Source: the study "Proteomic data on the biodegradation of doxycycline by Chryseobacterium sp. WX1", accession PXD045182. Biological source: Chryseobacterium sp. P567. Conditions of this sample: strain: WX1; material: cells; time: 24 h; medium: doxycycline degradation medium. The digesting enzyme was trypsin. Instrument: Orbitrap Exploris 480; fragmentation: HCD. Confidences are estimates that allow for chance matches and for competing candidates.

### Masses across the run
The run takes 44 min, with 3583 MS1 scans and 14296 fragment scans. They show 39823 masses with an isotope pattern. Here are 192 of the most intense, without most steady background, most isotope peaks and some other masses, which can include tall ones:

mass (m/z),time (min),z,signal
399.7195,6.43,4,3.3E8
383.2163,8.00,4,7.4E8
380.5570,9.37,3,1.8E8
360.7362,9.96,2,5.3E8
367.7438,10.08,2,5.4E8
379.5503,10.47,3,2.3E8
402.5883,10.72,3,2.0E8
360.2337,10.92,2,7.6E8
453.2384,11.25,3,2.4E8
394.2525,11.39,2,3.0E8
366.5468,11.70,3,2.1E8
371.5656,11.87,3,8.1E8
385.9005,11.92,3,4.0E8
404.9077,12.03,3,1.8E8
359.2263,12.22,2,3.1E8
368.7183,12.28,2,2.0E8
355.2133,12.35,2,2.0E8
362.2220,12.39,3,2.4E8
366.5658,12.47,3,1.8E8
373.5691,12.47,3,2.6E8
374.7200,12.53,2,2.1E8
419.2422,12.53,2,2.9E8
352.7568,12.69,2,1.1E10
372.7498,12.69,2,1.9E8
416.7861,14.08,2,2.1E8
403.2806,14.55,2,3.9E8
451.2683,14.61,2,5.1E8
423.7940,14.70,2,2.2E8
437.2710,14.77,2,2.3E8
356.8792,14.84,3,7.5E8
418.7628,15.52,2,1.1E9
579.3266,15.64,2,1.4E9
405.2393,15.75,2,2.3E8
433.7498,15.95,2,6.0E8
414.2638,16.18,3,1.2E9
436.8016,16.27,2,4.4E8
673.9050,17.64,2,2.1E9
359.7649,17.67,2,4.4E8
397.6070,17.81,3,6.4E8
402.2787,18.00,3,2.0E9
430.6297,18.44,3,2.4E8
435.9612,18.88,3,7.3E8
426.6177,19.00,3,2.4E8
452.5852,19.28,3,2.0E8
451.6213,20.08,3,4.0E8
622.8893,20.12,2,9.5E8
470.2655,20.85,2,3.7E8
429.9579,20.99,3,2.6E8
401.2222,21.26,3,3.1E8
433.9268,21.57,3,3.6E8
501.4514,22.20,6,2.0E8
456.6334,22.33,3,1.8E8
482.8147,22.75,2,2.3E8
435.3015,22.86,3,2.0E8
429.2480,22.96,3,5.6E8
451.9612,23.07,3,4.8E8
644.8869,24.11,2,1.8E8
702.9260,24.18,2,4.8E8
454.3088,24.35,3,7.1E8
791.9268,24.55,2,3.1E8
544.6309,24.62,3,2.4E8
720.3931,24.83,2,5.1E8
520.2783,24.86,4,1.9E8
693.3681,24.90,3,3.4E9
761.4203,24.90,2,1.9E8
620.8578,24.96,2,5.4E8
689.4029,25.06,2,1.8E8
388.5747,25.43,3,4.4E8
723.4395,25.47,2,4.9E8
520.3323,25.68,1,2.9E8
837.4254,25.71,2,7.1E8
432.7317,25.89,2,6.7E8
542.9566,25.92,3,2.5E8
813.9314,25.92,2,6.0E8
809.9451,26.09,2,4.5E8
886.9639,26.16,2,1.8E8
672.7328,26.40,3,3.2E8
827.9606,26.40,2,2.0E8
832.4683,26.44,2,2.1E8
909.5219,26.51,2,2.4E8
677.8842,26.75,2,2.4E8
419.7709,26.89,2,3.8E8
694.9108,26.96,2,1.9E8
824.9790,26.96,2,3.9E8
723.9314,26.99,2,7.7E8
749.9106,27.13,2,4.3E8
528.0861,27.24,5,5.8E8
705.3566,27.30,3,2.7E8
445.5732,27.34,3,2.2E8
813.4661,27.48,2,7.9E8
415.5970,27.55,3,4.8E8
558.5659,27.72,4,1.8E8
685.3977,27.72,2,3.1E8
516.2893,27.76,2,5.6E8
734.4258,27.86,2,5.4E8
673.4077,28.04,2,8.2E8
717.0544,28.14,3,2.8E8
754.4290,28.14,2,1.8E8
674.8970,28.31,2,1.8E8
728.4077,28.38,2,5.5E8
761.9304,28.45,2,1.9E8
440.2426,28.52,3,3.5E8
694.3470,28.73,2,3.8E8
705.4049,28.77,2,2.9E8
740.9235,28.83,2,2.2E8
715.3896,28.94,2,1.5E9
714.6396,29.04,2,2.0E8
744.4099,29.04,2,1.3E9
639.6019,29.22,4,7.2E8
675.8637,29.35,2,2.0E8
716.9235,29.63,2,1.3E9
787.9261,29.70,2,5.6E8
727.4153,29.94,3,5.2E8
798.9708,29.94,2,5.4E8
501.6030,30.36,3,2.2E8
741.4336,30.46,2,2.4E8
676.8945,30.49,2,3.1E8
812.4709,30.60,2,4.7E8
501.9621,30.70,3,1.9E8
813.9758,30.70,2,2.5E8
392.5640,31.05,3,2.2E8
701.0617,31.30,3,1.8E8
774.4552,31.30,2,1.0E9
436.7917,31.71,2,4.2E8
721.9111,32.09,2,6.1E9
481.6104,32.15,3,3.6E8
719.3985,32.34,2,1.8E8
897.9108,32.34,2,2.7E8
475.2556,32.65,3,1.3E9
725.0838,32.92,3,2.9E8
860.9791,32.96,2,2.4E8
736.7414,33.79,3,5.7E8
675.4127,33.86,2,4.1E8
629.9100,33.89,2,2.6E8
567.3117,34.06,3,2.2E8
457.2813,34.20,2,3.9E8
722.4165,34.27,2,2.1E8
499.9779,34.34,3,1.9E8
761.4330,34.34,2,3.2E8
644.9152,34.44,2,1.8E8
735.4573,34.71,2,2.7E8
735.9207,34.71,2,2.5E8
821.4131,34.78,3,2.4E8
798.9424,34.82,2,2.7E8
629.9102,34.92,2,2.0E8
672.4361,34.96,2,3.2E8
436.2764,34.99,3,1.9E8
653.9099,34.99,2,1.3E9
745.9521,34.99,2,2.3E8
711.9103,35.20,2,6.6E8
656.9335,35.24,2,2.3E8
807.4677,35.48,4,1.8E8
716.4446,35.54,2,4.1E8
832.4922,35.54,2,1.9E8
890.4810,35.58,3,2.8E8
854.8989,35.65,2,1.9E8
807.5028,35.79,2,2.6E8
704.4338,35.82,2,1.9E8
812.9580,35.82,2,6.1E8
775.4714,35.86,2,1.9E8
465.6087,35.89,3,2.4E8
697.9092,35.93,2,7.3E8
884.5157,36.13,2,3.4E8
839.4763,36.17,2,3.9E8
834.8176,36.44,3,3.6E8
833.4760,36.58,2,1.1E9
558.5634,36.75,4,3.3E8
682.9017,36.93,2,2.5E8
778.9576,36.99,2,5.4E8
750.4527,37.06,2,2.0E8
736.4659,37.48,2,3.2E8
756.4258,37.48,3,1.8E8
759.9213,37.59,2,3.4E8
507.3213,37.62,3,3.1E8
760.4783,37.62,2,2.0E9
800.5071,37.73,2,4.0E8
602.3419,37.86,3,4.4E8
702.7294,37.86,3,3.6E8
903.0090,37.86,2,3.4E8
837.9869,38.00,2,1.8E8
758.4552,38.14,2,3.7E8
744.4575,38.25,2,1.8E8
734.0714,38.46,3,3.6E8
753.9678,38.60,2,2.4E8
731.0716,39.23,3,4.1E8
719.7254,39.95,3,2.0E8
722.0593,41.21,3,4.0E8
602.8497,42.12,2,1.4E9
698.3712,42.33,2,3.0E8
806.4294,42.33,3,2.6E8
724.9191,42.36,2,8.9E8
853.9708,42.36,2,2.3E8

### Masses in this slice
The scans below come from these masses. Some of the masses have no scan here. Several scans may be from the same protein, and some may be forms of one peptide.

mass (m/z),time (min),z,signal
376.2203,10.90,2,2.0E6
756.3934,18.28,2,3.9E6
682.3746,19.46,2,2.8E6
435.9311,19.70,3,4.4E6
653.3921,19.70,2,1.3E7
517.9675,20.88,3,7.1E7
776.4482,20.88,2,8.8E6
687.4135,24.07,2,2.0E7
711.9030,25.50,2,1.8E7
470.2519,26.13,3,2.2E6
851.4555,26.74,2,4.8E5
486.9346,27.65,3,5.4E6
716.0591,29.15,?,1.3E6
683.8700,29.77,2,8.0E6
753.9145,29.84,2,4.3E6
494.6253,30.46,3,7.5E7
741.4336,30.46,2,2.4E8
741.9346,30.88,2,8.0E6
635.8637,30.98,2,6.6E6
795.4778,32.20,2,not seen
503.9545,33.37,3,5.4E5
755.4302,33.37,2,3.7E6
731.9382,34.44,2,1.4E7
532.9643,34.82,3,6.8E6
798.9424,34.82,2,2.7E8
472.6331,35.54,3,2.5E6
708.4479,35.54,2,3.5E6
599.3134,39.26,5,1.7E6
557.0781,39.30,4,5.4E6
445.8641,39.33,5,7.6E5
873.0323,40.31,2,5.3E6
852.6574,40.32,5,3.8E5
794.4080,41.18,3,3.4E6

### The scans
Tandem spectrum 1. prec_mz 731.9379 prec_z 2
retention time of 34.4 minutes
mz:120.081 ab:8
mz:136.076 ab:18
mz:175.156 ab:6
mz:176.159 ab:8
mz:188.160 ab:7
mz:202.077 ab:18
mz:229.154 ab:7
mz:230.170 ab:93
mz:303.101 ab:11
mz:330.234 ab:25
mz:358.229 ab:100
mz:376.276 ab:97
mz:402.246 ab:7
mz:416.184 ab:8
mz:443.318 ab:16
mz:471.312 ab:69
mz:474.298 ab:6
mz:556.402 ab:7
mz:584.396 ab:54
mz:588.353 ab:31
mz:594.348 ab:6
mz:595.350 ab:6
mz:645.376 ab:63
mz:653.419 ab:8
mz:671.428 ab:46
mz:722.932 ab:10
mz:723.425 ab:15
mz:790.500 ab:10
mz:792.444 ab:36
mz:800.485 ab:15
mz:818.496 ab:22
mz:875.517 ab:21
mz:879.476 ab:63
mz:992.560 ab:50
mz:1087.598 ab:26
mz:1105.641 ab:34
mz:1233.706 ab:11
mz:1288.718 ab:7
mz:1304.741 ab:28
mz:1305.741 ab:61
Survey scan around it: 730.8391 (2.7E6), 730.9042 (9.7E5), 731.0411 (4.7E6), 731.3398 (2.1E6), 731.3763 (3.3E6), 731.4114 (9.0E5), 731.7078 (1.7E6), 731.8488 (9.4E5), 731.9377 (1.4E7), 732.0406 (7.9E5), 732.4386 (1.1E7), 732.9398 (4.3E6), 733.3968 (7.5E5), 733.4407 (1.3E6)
Top hit: [TMT6plex]-QILSFGPDK[TMT6plex]
Conf.: 99%
Assignments: 376.276 y1; 588.353 y3; 645.376 y4; 792.444 y5; 879.476 y6; 992.560 y7; 1105.641 y8; 358.229 b1; 471.312 b2; 584.396 b3; 671.428 b4; 818.496 b5; 875.517 b6; 1087.598 b8; 653.419 b4-H2O; 800.485 b5-H2O; 330.234 a1; 443.318 a2; 556.402 a3; 790.500 a5; 722.932 parent-H2O++; 723.425 parent-NH3++; 120.081 imm F; 230.170 cleaved tag

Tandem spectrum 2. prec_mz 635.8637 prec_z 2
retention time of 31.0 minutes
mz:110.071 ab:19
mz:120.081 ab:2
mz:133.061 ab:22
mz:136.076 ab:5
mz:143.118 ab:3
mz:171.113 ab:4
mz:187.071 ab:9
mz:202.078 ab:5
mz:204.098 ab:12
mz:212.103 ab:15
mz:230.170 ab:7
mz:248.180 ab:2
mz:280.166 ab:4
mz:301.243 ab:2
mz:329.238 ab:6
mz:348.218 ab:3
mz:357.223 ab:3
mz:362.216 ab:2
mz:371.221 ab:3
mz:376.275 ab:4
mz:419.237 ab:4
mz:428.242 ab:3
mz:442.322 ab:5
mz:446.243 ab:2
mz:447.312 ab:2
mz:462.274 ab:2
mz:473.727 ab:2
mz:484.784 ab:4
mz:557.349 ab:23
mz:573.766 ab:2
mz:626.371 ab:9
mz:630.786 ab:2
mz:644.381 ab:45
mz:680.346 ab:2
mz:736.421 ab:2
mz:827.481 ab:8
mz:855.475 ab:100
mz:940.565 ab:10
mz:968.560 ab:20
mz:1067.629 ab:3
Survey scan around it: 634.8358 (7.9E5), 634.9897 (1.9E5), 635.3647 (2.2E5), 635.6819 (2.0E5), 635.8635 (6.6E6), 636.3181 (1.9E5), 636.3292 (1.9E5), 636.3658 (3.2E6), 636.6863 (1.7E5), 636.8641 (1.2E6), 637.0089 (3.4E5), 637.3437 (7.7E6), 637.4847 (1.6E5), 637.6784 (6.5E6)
Top hit: [TMT6plex]-VIDSPNIVAN
Conf.: 99%
Assignments: 133.061 y1; 204.098 y2; 329.238 b1; 442.322 b2; 557.349 b3; 644.381 b4; 855.475 b6; 968.560 b7; 1067.629 b8; 187.071 y2-NH3; 626.371 b4-H2O; 301.243 a1; 827.481 a6; 940.565 a7; 143.118 int(VA-CO); 171.113 int(VA); 212.103 int(PN); 230.170 cleaved tag

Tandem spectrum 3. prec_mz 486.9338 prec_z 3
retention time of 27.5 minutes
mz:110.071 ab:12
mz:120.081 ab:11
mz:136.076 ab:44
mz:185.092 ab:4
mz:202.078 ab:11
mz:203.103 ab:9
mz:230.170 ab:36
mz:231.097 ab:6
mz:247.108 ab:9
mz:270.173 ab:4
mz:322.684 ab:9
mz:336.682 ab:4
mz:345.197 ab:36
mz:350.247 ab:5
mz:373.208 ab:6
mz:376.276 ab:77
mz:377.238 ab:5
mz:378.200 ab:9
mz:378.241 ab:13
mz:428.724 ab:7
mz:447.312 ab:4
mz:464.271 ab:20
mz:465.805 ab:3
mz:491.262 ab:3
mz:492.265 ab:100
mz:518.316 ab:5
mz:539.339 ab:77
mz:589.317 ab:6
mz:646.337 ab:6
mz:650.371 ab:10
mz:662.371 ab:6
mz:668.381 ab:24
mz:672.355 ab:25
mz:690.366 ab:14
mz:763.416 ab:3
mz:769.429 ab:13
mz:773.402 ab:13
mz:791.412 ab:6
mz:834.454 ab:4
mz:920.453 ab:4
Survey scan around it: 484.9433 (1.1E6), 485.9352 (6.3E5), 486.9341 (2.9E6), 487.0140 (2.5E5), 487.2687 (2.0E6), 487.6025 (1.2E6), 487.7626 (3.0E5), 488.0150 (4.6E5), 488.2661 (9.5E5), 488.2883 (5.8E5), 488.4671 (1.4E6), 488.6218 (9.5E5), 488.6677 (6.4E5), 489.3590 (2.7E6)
Top hit: [TMT6plex]-DFPTTEYK[TMT6plex]
Conf.: 99%
Assignments: 376.276 y1; 539.339 y2; 270.173 y2++; 668.381 y3; 769.429 y4; 345.197 b1; 492.265 b2; 589.317 b3; 690.366 b4; 791.412 b5; 920.453 b6; 650.371 y3-H2O; 672.355 b4-H2O; 773.402 b5-H2O; 464.271 a2; 662.371 a4; 763.416 a5; 185.092 int(TT-H2O); 203.103 int(TT); 231.097 int(TE); 120.081 imm F; 136.076 imm Y; 230.170 cleaved tag

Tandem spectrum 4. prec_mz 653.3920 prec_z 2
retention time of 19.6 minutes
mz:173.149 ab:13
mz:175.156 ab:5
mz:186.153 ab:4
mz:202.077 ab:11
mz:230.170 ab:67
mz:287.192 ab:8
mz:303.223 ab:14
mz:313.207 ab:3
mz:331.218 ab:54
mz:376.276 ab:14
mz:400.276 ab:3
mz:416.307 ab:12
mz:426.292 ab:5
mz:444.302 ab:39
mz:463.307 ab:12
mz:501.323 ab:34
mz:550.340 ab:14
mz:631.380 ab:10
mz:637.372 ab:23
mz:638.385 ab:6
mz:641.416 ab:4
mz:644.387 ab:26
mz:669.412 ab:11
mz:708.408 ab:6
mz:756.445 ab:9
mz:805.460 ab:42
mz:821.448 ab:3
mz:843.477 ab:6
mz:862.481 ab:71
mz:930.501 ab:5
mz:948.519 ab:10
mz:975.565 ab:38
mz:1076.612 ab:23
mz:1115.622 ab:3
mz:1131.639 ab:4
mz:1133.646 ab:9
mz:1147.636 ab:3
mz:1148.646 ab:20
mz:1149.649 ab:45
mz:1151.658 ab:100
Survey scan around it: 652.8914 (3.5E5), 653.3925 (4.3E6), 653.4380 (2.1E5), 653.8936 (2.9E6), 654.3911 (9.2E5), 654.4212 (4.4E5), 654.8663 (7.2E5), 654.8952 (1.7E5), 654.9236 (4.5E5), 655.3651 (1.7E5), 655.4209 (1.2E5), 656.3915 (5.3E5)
Top hit: [TMT6plex]-TLGPASSSK[TMT6plex]
Conf.: 99%
Assignments: 376.276 y1; 463.307 y2; 550.340 y3; 637.372 y4; 708.408 y5; 805.460 y6; 862.481 y7; 975.565 y8; 331.218 b1; 444.302 b2; 501.323 b3; 669.412 b5; 756.445 b6; 843.477 b7; 930.501 b8; 426.292 b2-H2O; 303.223 a1; 416.307 a2; 641.416 a5; 644.387 parent-H2O++; 230.170 cleaved tag

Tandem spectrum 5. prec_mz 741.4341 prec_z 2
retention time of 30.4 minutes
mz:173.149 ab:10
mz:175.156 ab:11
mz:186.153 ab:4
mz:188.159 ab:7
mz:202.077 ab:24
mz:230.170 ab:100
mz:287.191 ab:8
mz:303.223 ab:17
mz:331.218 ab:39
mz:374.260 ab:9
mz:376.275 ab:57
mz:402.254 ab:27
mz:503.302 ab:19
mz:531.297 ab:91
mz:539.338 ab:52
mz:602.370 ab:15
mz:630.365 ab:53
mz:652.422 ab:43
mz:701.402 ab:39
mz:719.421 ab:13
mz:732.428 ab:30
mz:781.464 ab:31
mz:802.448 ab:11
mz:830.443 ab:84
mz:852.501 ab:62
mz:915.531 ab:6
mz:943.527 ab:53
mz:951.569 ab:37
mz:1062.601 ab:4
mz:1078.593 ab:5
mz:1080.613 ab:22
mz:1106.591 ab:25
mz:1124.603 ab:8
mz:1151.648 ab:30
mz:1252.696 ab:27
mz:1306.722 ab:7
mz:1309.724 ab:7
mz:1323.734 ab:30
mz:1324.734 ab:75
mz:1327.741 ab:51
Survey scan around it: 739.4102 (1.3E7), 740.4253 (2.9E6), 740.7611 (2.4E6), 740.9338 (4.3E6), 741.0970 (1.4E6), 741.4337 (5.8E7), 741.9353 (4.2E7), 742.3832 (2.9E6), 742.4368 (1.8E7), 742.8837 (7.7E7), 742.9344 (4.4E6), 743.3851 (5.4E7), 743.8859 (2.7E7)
Top hit: [TMT6plex]-TAEVAELYK[TMT6plex]
Conf.: 99%
Assignments: 376.275 y1; 539.338 y2; 652.422 y3; 781.464 y4; 852.501 y5; 951.569 y6; 1080.613 y7; 1151.648 y8; 331.218 b1; 402.254 b2; 531.297 b3; 630.365 b4; 701.402 b5; 830.443 b6; 943.527 b7; 1106.591 b8; 1062.601 y7-H2O; 303.223 a1; 374.260 a2; 503.302 a3; 602.370 a4; 802.448 a6; 915.531 a7; 1078.593 a8; 732.428 parent-H2O++; 230.170 cleaved tag

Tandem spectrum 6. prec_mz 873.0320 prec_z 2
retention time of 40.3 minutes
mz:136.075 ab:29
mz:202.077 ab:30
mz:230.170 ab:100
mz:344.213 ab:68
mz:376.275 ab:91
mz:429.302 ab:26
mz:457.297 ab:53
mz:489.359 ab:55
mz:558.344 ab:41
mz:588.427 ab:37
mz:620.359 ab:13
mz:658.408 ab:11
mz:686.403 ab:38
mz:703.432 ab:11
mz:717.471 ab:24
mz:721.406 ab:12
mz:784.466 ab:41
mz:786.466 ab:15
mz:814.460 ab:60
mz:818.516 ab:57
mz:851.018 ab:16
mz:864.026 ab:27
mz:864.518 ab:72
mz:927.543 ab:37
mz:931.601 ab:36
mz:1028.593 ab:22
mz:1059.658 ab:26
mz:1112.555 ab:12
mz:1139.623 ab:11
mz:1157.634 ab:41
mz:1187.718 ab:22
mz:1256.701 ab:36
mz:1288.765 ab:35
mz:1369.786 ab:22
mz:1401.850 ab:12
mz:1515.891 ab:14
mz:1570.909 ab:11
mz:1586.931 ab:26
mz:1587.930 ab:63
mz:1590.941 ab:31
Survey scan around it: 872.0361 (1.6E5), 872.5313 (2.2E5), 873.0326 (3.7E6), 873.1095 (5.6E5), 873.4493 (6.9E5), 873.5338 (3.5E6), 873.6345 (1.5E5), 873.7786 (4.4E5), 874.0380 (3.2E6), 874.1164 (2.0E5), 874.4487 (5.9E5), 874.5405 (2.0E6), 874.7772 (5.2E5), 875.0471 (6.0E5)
Top hit: [TMT6plex]-NLTQQLTEVLK[TMT6plex]
Conf.: 99%
Assignments: 376.275 y1; 489.359 y2; 588.427 y3; 717.471 y4; 818.516 y5; 931.601 y6; 1059.658 y7; 1187.718 y8; 1288.765 y9; 1401.850 y10; 344.213 b1; 457.297 b2; 558.344 b3; 686.403 b4; 814.460 b5; 927.543 b6; 1028.593 b7; 1157.634 b8; 1256.701 b9; 1369.786 b10; 1139.623 b8-H2O; 429.302 a2; 658.408 a4; 786.466 a5; 864.026 parent-H2O++; 864.518 parent-NH3++; 230.170 cleaved tag

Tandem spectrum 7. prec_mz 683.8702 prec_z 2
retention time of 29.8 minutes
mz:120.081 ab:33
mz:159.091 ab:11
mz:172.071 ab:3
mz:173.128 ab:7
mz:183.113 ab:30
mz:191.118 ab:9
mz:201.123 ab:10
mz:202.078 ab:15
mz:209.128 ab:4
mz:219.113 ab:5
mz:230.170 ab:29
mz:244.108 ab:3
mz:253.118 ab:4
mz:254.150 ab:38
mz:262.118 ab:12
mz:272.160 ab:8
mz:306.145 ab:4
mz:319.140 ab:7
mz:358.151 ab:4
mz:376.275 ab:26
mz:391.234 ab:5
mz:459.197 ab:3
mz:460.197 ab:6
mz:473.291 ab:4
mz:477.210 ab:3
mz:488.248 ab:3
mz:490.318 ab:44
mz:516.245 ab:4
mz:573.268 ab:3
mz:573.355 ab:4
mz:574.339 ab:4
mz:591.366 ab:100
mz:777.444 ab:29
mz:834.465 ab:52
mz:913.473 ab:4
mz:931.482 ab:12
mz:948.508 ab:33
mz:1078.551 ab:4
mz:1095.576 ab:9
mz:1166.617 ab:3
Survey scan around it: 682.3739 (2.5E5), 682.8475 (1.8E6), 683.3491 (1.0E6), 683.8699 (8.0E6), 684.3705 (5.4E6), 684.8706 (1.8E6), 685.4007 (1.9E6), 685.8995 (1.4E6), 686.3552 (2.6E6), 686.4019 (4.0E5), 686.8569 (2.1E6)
Top hit: ISAFNGWTNK[TMT6plex]
Conf.: 99%
Assignments: 376.275 y1; 490.318 y2; 591.366 y3; 777.444 y4; 834.465 y5; 948.508 y6; 1095.576 y7; 1166.617 y8; 201.123 b2; 272.160 b3; 473.291 y2-NH3; 573.355 y3-H2O; 574.339 y3-NH3; 931.482 y6-NH3; 1078.551 y7-NH3; 183.113 b2-H2O; 254.150 b3-H2O; 516.245 b5-NH3; 573.268 b6-NH3; 173.128 a2; 172.071 int(NG); 191.118 int(AF-CO); 219.113 int(AF); 244.108 int(GW); 262.118 int(FN); 306.145 int(SAF); 319.140 int(FNG); 358.151 int(NGW); 459.197 int(NGWT); 120.081 imm F; 159.091 imm W; 230.170 cleaved tag

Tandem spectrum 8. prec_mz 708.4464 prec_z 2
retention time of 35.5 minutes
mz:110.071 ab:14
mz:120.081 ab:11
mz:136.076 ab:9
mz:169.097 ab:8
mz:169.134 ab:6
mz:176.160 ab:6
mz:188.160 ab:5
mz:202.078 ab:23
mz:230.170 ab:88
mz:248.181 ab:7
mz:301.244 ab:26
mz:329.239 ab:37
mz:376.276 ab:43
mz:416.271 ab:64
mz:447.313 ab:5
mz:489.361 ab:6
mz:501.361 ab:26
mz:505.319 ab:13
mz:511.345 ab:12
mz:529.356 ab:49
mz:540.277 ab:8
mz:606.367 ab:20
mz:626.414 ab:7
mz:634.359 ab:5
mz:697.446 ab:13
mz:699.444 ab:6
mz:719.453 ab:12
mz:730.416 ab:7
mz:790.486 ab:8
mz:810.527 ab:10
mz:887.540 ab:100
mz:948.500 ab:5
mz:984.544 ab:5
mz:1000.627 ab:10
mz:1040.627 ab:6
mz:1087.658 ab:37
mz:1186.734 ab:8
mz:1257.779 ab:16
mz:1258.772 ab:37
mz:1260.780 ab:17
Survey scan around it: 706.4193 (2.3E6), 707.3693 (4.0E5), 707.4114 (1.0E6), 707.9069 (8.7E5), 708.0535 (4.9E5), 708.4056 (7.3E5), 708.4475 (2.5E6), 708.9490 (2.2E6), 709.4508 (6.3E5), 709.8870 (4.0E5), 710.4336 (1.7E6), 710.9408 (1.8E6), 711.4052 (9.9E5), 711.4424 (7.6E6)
Top hit: [TMT6plex]-VSLPALTEK[TMT6plex]
Conf.: 99%
Assignments: 376.276 y1; 505.319 y2; 606.367 y3; 719.453 y4; 790.486 y5; 887.540 y6; 1000.627 y7; 1087.658 y8; 329.239 b1; 416.271 b2; 529.356 b3; 626.414 b4; 697.446 b5; 810.527 b6; 1040.627 b8; 511.345 b3-H2O; 301.244 a1; 501.361 a3; 699.444 parent-H2O++; 169.097 int(PA); 230.170 cleaved tag

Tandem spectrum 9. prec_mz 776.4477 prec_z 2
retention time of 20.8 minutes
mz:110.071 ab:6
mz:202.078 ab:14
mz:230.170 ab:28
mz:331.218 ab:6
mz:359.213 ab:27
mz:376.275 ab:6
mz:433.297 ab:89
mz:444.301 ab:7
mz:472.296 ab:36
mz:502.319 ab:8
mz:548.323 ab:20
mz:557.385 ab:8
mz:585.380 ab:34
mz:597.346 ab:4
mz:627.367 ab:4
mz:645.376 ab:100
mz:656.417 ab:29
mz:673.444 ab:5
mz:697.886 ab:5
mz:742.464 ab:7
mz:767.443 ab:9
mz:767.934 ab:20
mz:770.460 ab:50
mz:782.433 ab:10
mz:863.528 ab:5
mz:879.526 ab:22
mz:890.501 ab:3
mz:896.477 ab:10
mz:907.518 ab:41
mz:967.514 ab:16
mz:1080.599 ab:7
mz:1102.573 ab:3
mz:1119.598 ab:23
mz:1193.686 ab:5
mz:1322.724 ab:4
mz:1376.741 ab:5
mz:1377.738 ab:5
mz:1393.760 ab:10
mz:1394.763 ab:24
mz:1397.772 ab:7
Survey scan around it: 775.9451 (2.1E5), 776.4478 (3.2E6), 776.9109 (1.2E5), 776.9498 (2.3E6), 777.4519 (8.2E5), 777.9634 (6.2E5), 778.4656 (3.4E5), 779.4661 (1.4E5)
Top hit: [TMT6plex]-ELIANHPN[Deamidated]GK[TMT6plex]
Conf.: 99%
Assignments: 376.275 y1; 433.297 y2; 548.323 y3; 645.376 y4; 782.433 y5; 896.477 y6; 967.514 y7; 1080.599 y8; 1193.686 y9; 597.346 y9++; 359.213 b1; 472.296 b2; 585.380 b3; 656.417 b4; 770.460 b5; 907.518 b6; 1119.598 b8; 627.367 y4-H2O; 1102.573 b8-NH3; 331.218 a1; 444.301 a2; 557.385 a3; 742.464 a5; 879.526 a6; 767.443 parent-H2O++; 767.934 parent-NH3++; 110.071 imm H; 230.170 cleaved tag

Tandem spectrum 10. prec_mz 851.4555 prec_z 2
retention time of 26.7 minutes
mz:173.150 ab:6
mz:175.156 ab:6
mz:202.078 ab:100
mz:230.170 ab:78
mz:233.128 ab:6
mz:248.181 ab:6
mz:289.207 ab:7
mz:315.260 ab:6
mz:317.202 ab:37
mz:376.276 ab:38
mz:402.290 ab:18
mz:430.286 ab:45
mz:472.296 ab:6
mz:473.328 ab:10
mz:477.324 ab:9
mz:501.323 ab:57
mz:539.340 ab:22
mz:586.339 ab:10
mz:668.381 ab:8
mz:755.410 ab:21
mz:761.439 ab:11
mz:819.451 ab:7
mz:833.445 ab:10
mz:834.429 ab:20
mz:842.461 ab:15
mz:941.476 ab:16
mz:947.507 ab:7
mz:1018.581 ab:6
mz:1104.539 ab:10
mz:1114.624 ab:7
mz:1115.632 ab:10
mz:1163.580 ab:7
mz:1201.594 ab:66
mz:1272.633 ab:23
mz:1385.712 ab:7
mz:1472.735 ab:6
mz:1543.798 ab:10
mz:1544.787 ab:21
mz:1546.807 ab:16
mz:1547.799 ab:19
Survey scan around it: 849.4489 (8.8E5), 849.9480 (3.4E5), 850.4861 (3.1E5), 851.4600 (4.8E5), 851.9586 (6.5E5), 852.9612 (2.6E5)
Top hit: [TMT6plex]-SIAPYGESEYK[TMT6plex]
Conf.: 99%
Assignments: 376.276 y1; 539.340 y2; 668.381 y3; 755.410 y4; 941.476 y6; 1104.539 y7; 1201.594 y8; 1272.633 y9; 1385.712 y10; 317.202 b1; 430.286 b2; 501.323 b3; 761.439 b5; 947.507 b7; 1163.580 b9; 289.207 a1; 402.290 a2; 473.328 a3; 842.461 parent-H2O++; 230.170 cleaved tag

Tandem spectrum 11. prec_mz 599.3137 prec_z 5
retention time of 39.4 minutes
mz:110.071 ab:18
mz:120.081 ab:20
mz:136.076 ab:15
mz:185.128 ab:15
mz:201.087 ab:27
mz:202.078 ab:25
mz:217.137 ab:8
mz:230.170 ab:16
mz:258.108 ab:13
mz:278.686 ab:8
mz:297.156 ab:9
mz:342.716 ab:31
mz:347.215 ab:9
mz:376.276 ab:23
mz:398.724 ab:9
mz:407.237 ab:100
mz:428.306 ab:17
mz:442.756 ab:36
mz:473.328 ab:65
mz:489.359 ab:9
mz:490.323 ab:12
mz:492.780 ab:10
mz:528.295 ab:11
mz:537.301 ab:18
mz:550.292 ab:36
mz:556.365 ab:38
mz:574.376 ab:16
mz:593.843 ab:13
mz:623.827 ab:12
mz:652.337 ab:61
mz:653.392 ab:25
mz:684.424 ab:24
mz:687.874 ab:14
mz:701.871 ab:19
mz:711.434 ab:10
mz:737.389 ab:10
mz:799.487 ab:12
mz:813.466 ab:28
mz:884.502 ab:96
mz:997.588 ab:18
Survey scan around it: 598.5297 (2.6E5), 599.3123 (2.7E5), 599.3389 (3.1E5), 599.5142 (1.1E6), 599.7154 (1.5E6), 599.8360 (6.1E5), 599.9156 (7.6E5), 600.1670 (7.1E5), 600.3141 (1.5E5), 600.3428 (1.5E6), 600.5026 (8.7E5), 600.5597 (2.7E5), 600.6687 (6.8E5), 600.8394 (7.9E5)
Top hit: [TMT6plex]-FIYPPHDFGVAN[Deamidated]SMITNFHTPK[TMT6plex]
Conf.: 85%
Alternative assignments: anything else - 15%
Assignments: 376.276 y1; 473.328 y2; 574.376 y3; 711.434 y4; 537.301 y7++; 593.843 y8++; 490.323 b2; 653.392 b3; 492.780 b6++; 550.292 b7++; 623.827 b8++; 652.337 b9++; 701.871 b10++; 737.389 b11++; 556.365 y3-H2O; 278.686 y3-H2O++; 347.215 y4-H2O++; 528.295 y7-H2O++; 110.071 imm H; 120.081 imm F; 136.076 imm Y; 230.170 cleaved tag

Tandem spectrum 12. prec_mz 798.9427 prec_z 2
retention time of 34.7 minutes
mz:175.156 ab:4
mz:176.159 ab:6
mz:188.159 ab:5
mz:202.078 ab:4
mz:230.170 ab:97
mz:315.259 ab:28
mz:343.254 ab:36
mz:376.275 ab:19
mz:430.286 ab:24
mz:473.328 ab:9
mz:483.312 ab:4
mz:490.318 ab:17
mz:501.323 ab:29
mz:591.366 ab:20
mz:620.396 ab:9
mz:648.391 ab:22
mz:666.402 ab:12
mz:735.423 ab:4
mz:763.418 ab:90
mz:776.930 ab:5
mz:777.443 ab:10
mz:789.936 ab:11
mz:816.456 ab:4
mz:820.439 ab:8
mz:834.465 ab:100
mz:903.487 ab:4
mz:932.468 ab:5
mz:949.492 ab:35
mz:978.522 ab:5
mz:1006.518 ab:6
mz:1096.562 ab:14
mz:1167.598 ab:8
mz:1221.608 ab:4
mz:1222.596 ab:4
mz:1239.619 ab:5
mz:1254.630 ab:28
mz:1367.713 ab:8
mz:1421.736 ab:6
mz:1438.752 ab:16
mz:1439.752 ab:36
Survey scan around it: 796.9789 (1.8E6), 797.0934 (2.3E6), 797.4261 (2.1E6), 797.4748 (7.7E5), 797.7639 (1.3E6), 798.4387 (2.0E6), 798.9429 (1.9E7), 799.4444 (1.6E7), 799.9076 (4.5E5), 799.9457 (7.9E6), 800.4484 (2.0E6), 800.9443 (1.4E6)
Relative to scan 7, the neutral mass is about 230.14 Da heavier. Shared peaks include scan 7's y1, y2, y3, y4 and y5.
Top hit: [TMT6plex]-ISAFN[Deamidated]GWTNK[TMT6plex]
Conf.: 99%
Assignments: 376.275 y1; 490.318 y2; 591.366 y3; 777.443 y4; 834.465 y5; 949.492 y6; 1096.562 y7; 1167.598 y8; 1254.630 y9; 343.254 b1; 430.286 b2; 501.323 b3; 648.391 b4; 763.418 b5; 820.439 b6; 1006.518 b7; 1221.608 b9; 816.456 y5-H2O; 932.468 y6-NH3; 483.312 b3-H2O; 315.259 a1; 473.328 a3; 620.396 a4; 735.423 a5; 978.522 a7; 789.936 parent-H2O++; 230.170 cleaved tag

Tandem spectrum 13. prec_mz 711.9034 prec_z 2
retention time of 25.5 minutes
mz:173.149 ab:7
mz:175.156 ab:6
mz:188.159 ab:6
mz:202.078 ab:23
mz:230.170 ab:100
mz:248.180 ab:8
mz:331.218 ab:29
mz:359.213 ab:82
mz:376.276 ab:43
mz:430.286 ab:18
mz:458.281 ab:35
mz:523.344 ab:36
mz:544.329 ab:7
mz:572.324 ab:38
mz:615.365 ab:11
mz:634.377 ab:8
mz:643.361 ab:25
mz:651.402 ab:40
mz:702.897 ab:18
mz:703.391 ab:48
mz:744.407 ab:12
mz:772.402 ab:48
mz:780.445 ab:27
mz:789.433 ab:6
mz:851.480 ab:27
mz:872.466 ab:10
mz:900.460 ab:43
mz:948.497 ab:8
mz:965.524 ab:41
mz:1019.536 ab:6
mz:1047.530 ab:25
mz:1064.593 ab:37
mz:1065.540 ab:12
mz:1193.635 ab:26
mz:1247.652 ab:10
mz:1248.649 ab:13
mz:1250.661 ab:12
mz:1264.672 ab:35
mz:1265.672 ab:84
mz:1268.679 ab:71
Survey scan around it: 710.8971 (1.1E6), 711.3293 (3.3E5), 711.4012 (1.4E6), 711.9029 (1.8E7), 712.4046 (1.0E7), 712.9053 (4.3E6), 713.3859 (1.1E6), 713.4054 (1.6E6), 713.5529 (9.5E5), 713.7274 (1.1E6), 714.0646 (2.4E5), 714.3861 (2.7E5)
Top hit: [TMT6plex]-EVNAEQFK[TMT6plex]
Conf.: 99%
Assignments: 376.276 y1; 523.344 y2; 651.402 y3; 780.445 y4; 851.480 y5; 965.524 y6; 1064.593 y7; 359.213 b1; 458.281 b2; 572.324 b3; 643.361 b4; 772.402 b5; 900.460 b6; 1047.530 b7; 634.377 y3-NH3; 948.497 y6-NH3; 331.218 a1; 430.286 a2; 544.329 a3; 615.365 a4; 744.407 a5; 872.466 a6; 1019.536 a7; 702.897 parent-H2O++; 703.391 parent-NH3++; 230.170 cleaved tag

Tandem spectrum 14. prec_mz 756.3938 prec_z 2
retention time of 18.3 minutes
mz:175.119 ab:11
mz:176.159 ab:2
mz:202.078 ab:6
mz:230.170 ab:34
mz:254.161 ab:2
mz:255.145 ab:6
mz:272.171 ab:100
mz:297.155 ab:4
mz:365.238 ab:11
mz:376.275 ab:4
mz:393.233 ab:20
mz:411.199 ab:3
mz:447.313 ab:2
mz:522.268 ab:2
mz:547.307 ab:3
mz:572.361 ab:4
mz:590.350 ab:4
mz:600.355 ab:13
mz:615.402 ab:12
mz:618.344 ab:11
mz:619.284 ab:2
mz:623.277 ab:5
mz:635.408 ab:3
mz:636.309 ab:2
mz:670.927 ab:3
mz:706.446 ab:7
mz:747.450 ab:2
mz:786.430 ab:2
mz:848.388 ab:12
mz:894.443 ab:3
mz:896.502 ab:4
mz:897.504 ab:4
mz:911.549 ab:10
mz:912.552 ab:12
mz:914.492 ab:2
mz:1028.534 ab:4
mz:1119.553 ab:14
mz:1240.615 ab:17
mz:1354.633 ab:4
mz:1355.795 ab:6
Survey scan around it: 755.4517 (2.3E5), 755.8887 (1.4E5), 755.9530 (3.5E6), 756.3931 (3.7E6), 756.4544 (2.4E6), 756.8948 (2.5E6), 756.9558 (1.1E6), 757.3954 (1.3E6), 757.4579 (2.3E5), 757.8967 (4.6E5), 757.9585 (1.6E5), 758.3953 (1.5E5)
Top hit: [TMT6plex]-YPGAPAQNPDPR
Conf.: 99%
Assignments: 175.119 y1; 272.171 y2; 894.443 y8; 1119.553 y11; 393.233 b1; 547.307 b3; 618.344 b4; 786.430 b6; 914.492 b7; 1028.534 b8; 1240.615 b10; 254.161 y2-H2O; 255.145 y2-NH3; 365.238 a1; 590.350 a4; 297.155 int(PAQ); 411.199 int(PAQN); 522.268 int(PGAPAQ); 623.277 int(PAQNPD); 230.170 cleaved tag

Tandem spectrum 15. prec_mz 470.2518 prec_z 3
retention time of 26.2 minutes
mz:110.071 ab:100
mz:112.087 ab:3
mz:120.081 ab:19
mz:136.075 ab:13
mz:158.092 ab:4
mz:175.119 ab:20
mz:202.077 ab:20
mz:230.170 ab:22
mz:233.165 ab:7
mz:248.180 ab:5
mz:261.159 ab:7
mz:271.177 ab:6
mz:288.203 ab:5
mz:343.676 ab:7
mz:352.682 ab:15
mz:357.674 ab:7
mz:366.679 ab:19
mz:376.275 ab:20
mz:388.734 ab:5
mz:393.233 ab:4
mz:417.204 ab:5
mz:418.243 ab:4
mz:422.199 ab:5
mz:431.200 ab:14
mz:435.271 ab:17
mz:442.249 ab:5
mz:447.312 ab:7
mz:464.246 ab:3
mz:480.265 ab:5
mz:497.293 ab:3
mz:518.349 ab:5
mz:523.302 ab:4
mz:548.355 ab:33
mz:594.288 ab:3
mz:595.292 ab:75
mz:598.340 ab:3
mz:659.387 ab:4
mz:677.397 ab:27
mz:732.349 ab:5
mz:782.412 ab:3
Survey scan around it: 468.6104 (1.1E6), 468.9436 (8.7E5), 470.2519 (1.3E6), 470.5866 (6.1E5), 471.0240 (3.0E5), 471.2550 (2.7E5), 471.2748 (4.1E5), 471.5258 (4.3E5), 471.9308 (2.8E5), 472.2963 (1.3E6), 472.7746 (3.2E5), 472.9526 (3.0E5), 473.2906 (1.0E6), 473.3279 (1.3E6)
Top hit: [TMT6plex]-YSDHEIFLR
Conf.: 99%
Assignments: 175.119 y1; 288.203 y2; 435.271 y3; 548.355 y4; 677.397 y5; 393.233 b1; 480.265 b2; 595.292 b3; 732.349 b4; 366.679 b4++; 431.200 b5++; 158.092 y1-NH3; 271.177 y2-NH3; 418.243 y3-NH3; 659.387 y5-H2O; 357.674 b4-H2O++; 422.199 b5-H2O++; 464.246 parent-H2O+++; 233.165 int(IF-CO); 261.159 int(IF); 110.071 imm H; 112.087 imm R-NH3; 120.081 imm F; 136.075 imm Y; 230.170 cleaved tag

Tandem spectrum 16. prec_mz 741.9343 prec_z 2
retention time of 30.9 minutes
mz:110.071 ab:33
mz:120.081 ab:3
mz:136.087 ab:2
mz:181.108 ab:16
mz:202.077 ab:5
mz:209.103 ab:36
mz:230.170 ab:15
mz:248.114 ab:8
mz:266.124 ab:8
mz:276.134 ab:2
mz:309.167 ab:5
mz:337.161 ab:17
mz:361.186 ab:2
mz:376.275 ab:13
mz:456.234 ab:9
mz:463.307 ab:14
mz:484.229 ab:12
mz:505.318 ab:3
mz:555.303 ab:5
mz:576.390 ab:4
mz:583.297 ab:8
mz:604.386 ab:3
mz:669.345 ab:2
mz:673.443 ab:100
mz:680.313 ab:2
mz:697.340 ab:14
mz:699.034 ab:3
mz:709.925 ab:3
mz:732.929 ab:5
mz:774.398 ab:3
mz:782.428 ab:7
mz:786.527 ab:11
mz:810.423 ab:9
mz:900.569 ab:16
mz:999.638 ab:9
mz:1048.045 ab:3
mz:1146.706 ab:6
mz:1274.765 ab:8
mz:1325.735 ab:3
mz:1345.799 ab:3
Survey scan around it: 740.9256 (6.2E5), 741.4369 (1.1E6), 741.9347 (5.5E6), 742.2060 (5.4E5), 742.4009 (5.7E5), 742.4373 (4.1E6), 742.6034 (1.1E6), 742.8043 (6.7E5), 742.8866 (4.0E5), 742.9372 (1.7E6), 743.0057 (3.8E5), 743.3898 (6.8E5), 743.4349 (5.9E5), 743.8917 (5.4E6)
Top hit: [TMT6plex]-TAEVAELYK[TMT6plex] selected as M+1
Conf.: 30%
Alternative assignments: anything else - 70%
Assignments: 376.275 y1; 732.929 parent-NH3++; 230.170 cleaved tag

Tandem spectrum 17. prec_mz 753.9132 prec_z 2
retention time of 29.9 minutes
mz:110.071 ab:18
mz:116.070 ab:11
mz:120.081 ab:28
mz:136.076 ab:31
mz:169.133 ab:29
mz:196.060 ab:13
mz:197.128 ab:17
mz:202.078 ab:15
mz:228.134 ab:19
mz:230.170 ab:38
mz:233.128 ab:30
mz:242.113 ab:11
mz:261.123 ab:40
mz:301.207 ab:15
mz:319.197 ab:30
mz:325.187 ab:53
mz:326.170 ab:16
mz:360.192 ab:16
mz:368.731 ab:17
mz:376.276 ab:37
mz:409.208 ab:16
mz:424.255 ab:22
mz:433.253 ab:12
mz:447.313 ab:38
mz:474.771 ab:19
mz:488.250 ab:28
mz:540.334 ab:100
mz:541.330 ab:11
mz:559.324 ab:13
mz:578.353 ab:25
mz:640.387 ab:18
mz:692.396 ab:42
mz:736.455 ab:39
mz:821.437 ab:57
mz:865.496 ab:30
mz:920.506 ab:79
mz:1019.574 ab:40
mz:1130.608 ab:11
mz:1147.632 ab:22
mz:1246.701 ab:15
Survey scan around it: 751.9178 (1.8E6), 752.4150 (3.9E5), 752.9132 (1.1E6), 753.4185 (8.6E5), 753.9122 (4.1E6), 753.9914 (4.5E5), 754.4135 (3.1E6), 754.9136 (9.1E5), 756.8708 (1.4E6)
Top hit: YPVQVVENMAK[TMT6plex]
Conf.: 99%
Assignments: 376.276 y1; 447.313 y2; 578.353 y3; 692.396 y4; 821.437 y5; 920.506 y6; 1019.574 y7; 1147.632 y8; 1246.701 y9; 261.123 b2; 360.192 b3; 488.250 b4; 1130.608 y8-NH3; 233.128 a2; 169.133 int(PV-CO); 197.128 int(PV); 228.134 int(VQ); 325.187 int(PVQ); 424.255 int(PVQV); 136.076 imm Y; 230.170 cleaved tag

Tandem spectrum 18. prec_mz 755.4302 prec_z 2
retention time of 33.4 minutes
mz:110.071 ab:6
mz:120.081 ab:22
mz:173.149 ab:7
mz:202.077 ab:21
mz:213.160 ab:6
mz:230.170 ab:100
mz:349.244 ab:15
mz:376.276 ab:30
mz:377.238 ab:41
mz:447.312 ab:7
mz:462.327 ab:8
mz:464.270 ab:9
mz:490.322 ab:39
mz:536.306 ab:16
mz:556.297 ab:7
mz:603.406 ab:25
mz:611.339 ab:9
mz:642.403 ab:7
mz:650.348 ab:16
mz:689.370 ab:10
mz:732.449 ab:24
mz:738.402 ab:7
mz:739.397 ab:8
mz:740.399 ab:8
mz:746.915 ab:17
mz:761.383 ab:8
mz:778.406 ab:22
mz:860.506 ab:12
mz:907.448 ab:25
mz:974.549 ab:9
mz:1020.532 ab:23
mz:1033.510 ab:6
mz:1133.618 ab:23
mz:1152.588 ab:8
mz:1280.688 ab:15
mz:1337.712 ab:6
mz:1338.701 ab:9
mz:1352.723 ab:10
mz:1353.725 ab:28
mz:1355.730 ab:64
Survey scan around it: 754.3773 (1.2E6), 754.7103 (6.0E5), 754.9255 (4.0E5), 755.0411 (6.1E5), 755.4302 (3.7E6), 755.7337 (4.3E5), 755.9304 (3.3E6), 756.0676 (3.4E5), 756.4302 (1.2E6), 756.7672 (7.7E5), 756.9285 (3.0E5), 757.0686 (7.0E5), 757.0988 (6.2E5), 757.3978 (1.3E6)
Top hit: [TMT6plex]-FLLEQNC[Carbamidomethyl]K[TMT6plex]
Conf.: 99%
Assignments: 376.276 y1; 536.306 y2; 650.348 y3; 778.406 y4; 907.448 y5; 1020.532 y6; 1133.618 y7; 377.238 b1; 490.322 b2; 603.406 b3; 732.449 b4; 860.506 b5; 974.549 b6; 761.383 y4-NH3; 349.244 a1; 462.327 a2; 746.915 parent-NH3++; 120.081 imm F; 230.170 cleaved tag

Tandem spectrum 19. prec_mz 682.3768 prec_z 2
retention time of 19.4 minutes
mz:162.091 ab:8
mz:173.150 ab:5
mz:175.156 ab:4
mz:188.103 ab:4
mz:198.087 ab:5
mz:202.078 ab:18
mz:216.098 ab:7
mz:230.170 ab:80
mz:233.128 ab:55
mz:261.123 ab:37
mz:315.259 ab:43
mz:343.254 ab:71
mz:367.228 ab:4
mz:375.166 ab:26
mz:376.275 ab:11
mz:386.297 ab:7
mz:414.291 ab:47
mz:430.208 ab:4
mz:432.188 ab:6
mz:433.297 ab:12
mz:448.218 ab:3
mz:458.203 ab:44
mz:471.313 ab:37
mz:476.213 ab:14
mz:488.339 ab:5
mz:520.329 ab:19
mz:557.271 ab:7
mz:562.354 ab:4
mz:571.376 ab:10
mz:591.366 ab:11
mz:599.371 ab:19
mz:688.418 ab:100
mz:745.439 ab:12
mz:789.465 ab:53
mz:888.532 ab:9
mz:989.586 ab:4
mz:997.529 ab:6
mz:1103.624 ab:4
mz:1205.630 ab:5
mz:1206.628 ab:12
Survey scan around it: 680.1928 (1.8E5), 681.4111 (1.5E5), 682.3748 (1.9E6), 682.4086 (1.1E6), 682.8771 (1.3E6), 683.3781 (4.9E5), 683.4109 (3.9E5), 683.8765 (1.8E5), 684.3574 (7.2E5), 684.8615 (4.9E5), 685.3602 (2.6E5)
Top hit: none found

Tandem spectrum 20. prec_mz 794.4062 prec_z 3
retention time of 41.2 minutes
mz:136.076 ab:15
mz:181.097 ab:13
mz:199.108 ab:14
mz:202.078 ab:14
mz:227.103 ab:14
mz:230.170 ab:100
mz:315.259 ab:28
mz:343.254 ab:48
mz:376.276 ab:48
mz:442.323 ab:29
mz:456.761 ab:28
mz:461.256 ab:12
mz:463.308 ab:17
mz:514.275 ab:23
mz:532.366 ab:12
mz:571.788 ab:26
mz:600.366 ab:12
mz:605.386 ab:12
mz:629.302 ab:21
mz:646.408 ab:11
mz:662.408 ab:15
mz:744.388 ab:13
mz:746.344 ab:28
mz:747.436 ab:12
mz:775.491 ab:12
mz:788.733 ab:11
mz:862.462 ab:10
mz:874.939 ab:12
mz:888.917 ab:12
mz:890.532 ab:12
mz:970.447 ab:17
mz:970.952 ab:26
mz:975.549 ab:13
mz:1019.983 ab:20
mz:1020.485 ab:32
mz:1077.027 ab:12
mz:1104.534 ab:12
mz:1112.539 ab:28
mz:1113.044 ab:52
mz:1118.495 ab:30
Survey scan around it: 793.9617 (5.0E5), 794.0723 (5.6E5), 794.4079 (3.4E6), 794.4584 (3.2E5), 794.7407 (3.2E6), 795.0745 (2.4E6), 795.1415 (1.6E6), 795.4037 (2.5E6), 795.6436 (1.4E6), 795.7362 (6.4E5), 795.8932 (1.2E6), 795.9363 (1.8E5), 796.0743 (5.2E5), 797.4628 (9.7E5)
Top hit: [TMT6plex]-IVYGLYADDDDLMNGVK[TMT6plex] with a sodium ion in place of a proton (+21.982 Da); the site is not settled
Conf.: 90%
Assignments: 376.276 y1; 532.366 y3; 646.408 y4; 890.532 y6; 514.275 y7++; 571.788 y8++; 629.302 y9++; 888.917 y14++; 970.447 y15++; 1019.983 y16++; 343.254 b1; 442.323 b2; 605.386 b3; 662.408 b4; 775.491 b5; 315.259 a1; 788.733 parent-NH3+++; 136.076 imm Y; 230.170 cleaved tag; 970.952 y15++ isotope; 1020.485 y16++ isotope

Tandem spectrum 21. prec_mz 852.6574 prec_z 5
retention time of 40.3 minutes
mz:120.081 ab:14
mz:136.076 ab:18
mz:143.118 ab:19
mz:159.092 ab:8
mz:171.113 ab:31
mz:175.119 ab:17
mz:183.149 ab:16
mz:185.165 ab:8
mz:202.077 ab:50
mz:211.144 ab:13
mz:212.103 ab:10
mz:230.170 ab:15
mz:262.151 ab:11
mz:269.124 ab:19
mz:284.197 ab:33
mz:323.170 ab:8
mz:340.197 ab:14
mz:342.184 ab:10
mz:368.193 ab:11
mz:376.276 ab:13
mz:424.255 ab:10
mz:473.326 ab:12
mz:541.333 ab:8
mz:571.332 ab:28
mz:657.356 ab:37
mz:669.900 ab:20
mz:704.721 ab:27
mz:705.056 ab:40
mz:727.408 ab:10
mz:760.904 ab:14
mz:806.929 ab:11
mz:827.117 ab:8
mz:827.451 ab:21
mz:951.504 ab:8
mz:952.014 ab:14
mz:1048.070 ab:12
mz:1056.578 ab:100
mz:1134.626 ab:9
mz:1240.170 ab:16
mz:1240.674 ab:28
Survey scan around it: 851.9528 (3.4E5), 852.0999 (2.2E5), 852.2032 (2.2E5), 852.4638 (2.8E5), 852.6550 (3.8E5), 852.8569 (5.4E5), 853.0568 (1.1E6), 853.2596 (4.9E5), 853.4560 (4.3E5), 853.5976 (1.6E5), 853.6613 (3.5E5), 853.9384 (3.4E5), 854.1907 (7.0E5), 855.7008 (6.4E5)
Top hit: AVLVSAVTPIMVQNENNPNGVPISVFDDIRNNTAK[TMT6plex]HR
Conf.: 80%
Alternative assignments: AVLVSAVTPLMVQNENNPNGVPISVFDDIRNNTAK[TMT6plex]HR - 10%
Leucine and isoleucine cannot be told apart here.
Assignments (best match): 175.119 y1; 669.900 y9++; 727.408 y10++; 951.504 y14++; 1056.578 y16++; 704.721 y16+++; 1134.626 y18++; 1240.170 y20++; 827.117 y20+++; 171.113 b2; 284.197 b3; 541.333 b6; 1048.070 y16-NH3++; 143.118 a2; 183.149 int(PI-CO); 211.144 int(PI); 212.103 int(NP); 269.124 int(PNG); 342.184 int(PIM); 368.193 int(PNGV); 120.081 imm F; 230.170 cleaved tag; 705.056 y16+++ isotope; 827.451 y20+++ isotope; 952.014 y14++ isotope; 1240.674 y20++ isotope

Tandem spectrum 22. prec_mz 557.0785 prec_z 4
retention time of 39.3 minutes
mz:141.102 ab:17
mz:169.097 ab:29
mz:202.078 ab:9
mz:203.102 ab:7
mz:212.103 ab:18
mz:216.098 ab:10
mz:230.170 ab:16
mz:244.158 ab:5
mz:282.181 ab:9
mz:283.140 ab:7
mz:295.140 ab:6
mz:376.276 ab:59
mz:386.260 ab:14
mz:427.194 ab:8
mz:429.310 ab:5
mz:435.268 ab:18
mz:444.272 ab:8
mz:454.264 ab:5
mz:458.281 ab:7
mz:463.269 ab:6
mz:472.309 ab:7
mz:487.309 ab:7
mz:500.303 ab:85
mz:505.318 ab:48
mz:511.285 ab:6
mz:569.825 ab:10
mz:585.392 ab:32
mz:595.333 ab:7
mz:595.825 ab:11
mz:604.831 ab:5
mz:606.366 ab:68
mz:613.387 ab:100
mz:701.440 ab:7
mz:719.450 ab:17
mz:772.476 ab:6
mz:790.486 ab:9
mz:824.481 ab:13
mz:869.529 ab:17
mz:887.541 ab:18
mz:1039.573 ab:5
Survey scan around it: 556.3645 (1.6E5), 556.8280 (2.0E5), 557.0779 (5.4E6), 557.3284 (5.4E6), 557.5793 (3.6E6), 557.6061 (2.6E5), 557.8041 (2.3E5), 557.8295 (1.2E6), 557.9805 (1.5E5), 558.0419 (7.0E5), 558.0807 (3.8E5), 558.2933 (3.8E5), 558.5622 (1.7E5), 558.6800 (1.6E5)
Against scan 8, this peptide measures about 809.41 Da heavier. Shared peaks include that scan's y1, y2, y3, y4, y5 and y6.
Top hit: [TMT6plex]-GVNLPNTNVSLPALTEK[TMT6plex]
Conf.: 99%
Assignments: 376.276 y1; 505.318 y2; 606.366 y3; 719.450 y4; 790.486 y5; 887.541 y6; 444.272 y6++; 386.260 b2; 500.303 b3; 613.387 b4; 824.481 b6; 1039.573 b8; 487.309 y2-H2O; 244.158 y2-H2O++; 701.440 y4-H2O; 772.476 y5-H2O; 869.529 y6-H2O; 435.268 y6-H2O++; 472.309 a3; 585.392 a4; 141.102 int(PA-CO); 169.097 int(PA); 212.103 int(PN); 216.098 int(NT); 282.181 int(LPA); 427.194 int(PNTN); 230.170 cleaved tag

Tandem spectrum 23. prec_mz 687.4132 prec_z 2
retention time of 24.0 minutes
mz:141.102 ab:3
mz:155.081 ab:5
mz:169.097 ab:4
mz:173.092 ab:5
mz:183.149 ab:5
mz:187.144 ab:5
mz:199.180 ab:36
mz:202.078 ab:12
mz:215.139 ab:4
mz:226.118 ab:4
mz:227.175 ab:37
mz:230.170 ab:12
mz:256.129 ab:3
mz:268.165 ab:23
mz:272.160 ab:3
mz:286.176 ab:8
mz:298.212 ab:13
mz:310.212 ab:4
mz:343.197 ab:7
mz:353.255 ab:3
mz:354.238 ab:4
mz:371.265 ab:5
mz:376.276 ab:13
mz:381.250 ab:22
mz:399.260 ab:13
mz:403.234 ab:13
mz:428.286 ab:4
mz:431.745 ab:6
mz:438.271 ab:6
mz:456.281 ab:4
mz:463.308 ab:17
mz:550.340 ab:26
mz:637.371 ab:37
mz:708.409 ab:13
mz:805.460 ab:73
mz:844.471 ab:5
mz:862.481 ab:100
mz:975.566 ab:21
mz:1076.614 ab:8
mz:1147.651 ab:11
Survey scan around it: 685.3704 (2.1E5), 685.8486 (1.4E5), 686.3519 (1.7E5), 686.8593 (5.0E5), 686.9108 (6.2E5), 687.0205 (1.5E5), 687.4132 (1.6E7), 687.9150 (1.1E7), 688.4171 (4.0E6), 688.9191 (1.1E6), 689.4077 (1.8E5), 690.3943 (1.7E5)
Against scan 4, the neutral mass is about 68.04 Da heavier. The peaks in common include scan 4's y1, y2, y3, y4, y5, y6, y7 and y8. Shifted by that mass: scan 4's b1 to 399.260 (b4 here).
Top hit: IIATLGPASSSK[TMT6plex]
Conf.: 99%
Assignments: 376.276 y1; 463.308 y2; 550.340 y3; 637.371 y4; 708.409 y5; 805.460 y6; 403.234 y6++; 862.481 y7; 431.745 y7++; 975.566 y8; 1076.614 y9; 1147.651 y10; 227.175 b2; 298.212 b3; 399.260 b4; 844.471 y7-H2O; 381.250 b4-H2O; 199.180 a2; 371.265 a4; 141.102 int(PA-CO); 155.081 int(GP); 169.097 int(PA); 173.092 int(AT); 187.144 int(TL-CO); 215.139 int(TL); 226.118 int(GPA); 256.129 int(PAS); 268.165 int(LGP); 272.160 int(TLG); 286.176 int(IAT); 343.197 int(ATLG); 230.170 cleaved tag

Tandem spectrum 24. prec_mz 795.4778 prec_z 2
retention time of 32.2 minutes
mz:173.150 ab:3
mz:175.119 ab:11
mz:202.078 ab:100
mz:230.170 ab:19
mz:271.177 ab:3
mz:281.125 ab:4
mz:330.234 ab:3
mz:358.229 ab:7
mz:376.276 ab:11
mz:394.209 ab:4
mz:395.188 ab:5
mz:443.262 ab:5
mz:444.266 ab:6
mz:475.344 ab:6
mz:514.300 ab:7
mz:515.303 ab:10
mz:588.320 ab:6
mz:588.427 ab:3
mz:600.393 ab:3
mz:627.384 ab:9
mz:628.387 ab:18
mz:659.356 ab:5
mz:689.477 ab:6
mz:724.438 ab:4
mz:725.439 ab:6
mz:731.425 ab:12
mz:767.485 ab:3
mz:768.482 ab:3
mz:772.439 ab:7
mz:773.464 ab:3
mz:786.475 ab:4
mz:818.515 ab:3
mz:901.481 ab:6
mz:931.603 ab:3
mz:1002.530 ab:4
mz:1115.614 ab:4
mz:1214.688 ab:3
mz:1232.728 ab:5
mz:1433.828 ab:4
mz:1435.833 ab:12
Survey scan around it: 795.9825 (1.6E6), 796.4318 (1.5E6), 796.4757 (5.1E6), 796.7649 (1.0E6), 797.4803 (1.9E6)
Top hit: [TMT6plex]-QTEALETIVK[TMT6plex]
Conf.: 99%
Assignments: 376.276 y1; 475.344 y2; 588.427 y3; 689.477 y4; 818.515 y5; 931.603 y6; 1232.728 y9; 358.229 b1; 588.320 b3; 659.356 b4; 772.439 b5; 901.481 b6; 1002.530 b7; 1115.614 b8; 1214.688 b9; 330.234 a1; 786.475 parent-H2O++; 230.170 cleaved tag

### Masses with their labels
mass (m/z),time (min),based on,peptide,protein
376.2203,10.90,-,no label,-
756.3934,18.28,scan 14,[TMT6plex]-YPGAPAQNPDPR,DUF3341 domain-containing protein (A0A1Z3W6S6)
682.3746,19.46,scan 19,no label,-
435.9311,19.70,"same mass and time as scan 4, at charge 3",[TMT6plex]-TLGPASSSK[TMT6plex],pyk
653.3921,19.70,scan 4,[TMT6plex]-TLGPASSSK[TMT6plex],pyk
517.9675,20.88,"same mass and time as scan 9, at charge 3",[TMT6plex]-ELIANHPN[Deamidated]GK[TMT6plex],pyk
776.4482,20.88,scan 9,[TMT6plex]-ELIANHPN[Deamidated]GK[TMT6plex],pyk
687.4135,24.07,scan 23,IIATLGPASSSK[TMT6plex],pyk
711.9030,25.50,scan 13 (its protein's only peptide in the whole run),[TMT6plex]-EVNAEQFK[TMT6plex],Probable transcriptional regulatory protein EU348_11985 (A0A411DNE0) (rests on one peptide)
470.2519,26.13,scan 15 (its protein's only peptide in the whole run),[TMT6plex]-YSDHEIFLR,htpG (rests on one peptide)
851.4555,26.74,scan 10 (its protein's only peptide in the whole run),[TMT6plex]-SIAPYGESEYK[TMT6plex],CocE/NonD family hydrolase (A0A411DJI7) (rests on one peptide)
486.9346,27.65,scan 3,[TMT6plex]-DFPTTEYK[TMT6plex],der
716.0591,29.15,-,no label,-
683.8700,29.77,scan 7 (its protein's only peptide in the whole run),ISAFNGWTNK[TMT6plex],queA (rests on one peptide)
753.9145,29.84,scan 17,YPVQVVENMAK[TMT6plex],pyk
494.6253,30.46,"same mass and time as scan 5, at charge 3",[TMT6plex]-TAEVAELYK[TMT6plex],adk
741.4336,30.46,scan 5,[TMT6plex]-TAEVAELYK[TMT6plex],adk
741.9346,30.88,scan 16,[TMT6plex]-TAEVAELYK[TMT6plex] selected as M+1 (only a guess),"adk, if the peptide is right"
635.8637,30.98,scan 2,[TMT6plex]-VIDSPNIVAN,murI
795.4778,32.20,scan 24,[TMT6plex]-QTEALETIVK[TMT6plex],adk
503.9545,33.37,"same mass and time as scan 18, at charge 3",[TMT6plex]-FLLEQNC[Carbamidomethyl]K[TMT6plex],murI
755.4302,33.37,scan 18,[TMT6plex]-FLLEQNC[Carbamidomethyl]K[TMT6plex],murI
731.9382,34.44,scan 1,[TMT6plex]-QILSFGPDK[TMT6plex],Glycosyl transferase family 1 (A0A411DJ33)
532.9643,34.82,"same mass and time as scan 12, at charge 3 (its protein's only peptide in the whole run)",[TMT6plex]-ISAFN[Deamidated]GWTNK[TMT6plex],queA (rests on one peptide)
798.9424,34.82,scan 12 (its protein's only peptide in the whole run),[TMT6plex]-ISAFN[Deamidated]GWTNK[TMT6plex],queA (rests on one peptide)
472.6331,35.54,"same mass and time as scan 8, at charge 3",[TMT6plex]-VSLPALTEK[TMT6plex],pyk
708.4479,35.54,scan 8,[TMT6plex]-VSLPALTEK[TMT6plex],pyk
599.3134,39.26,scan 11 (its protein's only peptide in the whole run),[TMT6plex]-FIYPPHDFGVAN[Deamidated]SMITNFHTPK[TMT6plex],queA (rests on one peptide)
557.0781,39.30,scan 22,[TMT6plex]-GVNLPNTNVSLPALTEK[TMT6plex],pyk
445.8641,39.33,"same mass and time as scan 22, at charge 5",[TMT6plex]-GVNLPNTNVSLPALTEK[TMT6plex],pyk
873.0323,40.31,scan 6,[TMT6plex]-NLTQQLTEVLK[TMT6plex],Glycosyl transferase family 1 (A0A411DJ33)
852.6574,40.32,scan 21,AVLVSAVTPIMVQNENNPNGVPISVFDDIRNNTAK[TMT6plex]HR (I or L uncertain),Alpha/beta hydrolase (A0A411DMU1)
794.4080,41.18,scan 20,"[TMT6plex]-IVYGLYADDDDLMNGVK[TMT6plex] plus a sodium ion in place of a proton (+21.982 Da), site not determined",DUF3341 domain-containing protein (A0A1Z3W6S6)

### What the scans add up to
- Scans 1 and 6: 2 peptides of Glycosyl transferase family 1 (EU348_03915, A0A411DJ33, Chryseobacterium indologenes). These scans cover residues 365-373 and 427-437 of its 437 residues.
- Scans 2 and 18: 2 peptides of Glutamate racemase (murI, A0AAJ1R8K8, Chryseobacterium gambrini). These scans cover residues 71-78 and 216-225 of its 276 residues.
- Scans 4, 8, 9, 17, 22 and 23: 6 peptides of Pyruvate kinase (pyk, A0A411DI40, Chryseobacterium indologenes). These scans cover residues 10-21, 159-175, 207-216 and 324-334 of its 481 residues.
- Scans 5 and 24: 2 peptides of Adenylate kinase (adk, A0A411DQV6, Chryseobacterium indologenes). These scans cover residues 93-102 and 155-163 of its 192 residues. Scan 16 may belong here too.
- Scans 7, 11 and 12: 2 peptides of S-adenosylmethionine:tRNA ribosyltransferase-isomerase (queA, A0A411DME1, Chryseobacterium indologenes). These scans cover residues 278-309 of its 349 residues.
- Scans 14 and 20: 2 peptides of DUF3341 domain-containing protein (EG352_15720, A0A1Z3W6S6, Chryseobacterium indologenes). These scans cover residues 6-22 and 127-138 of its 173 residues.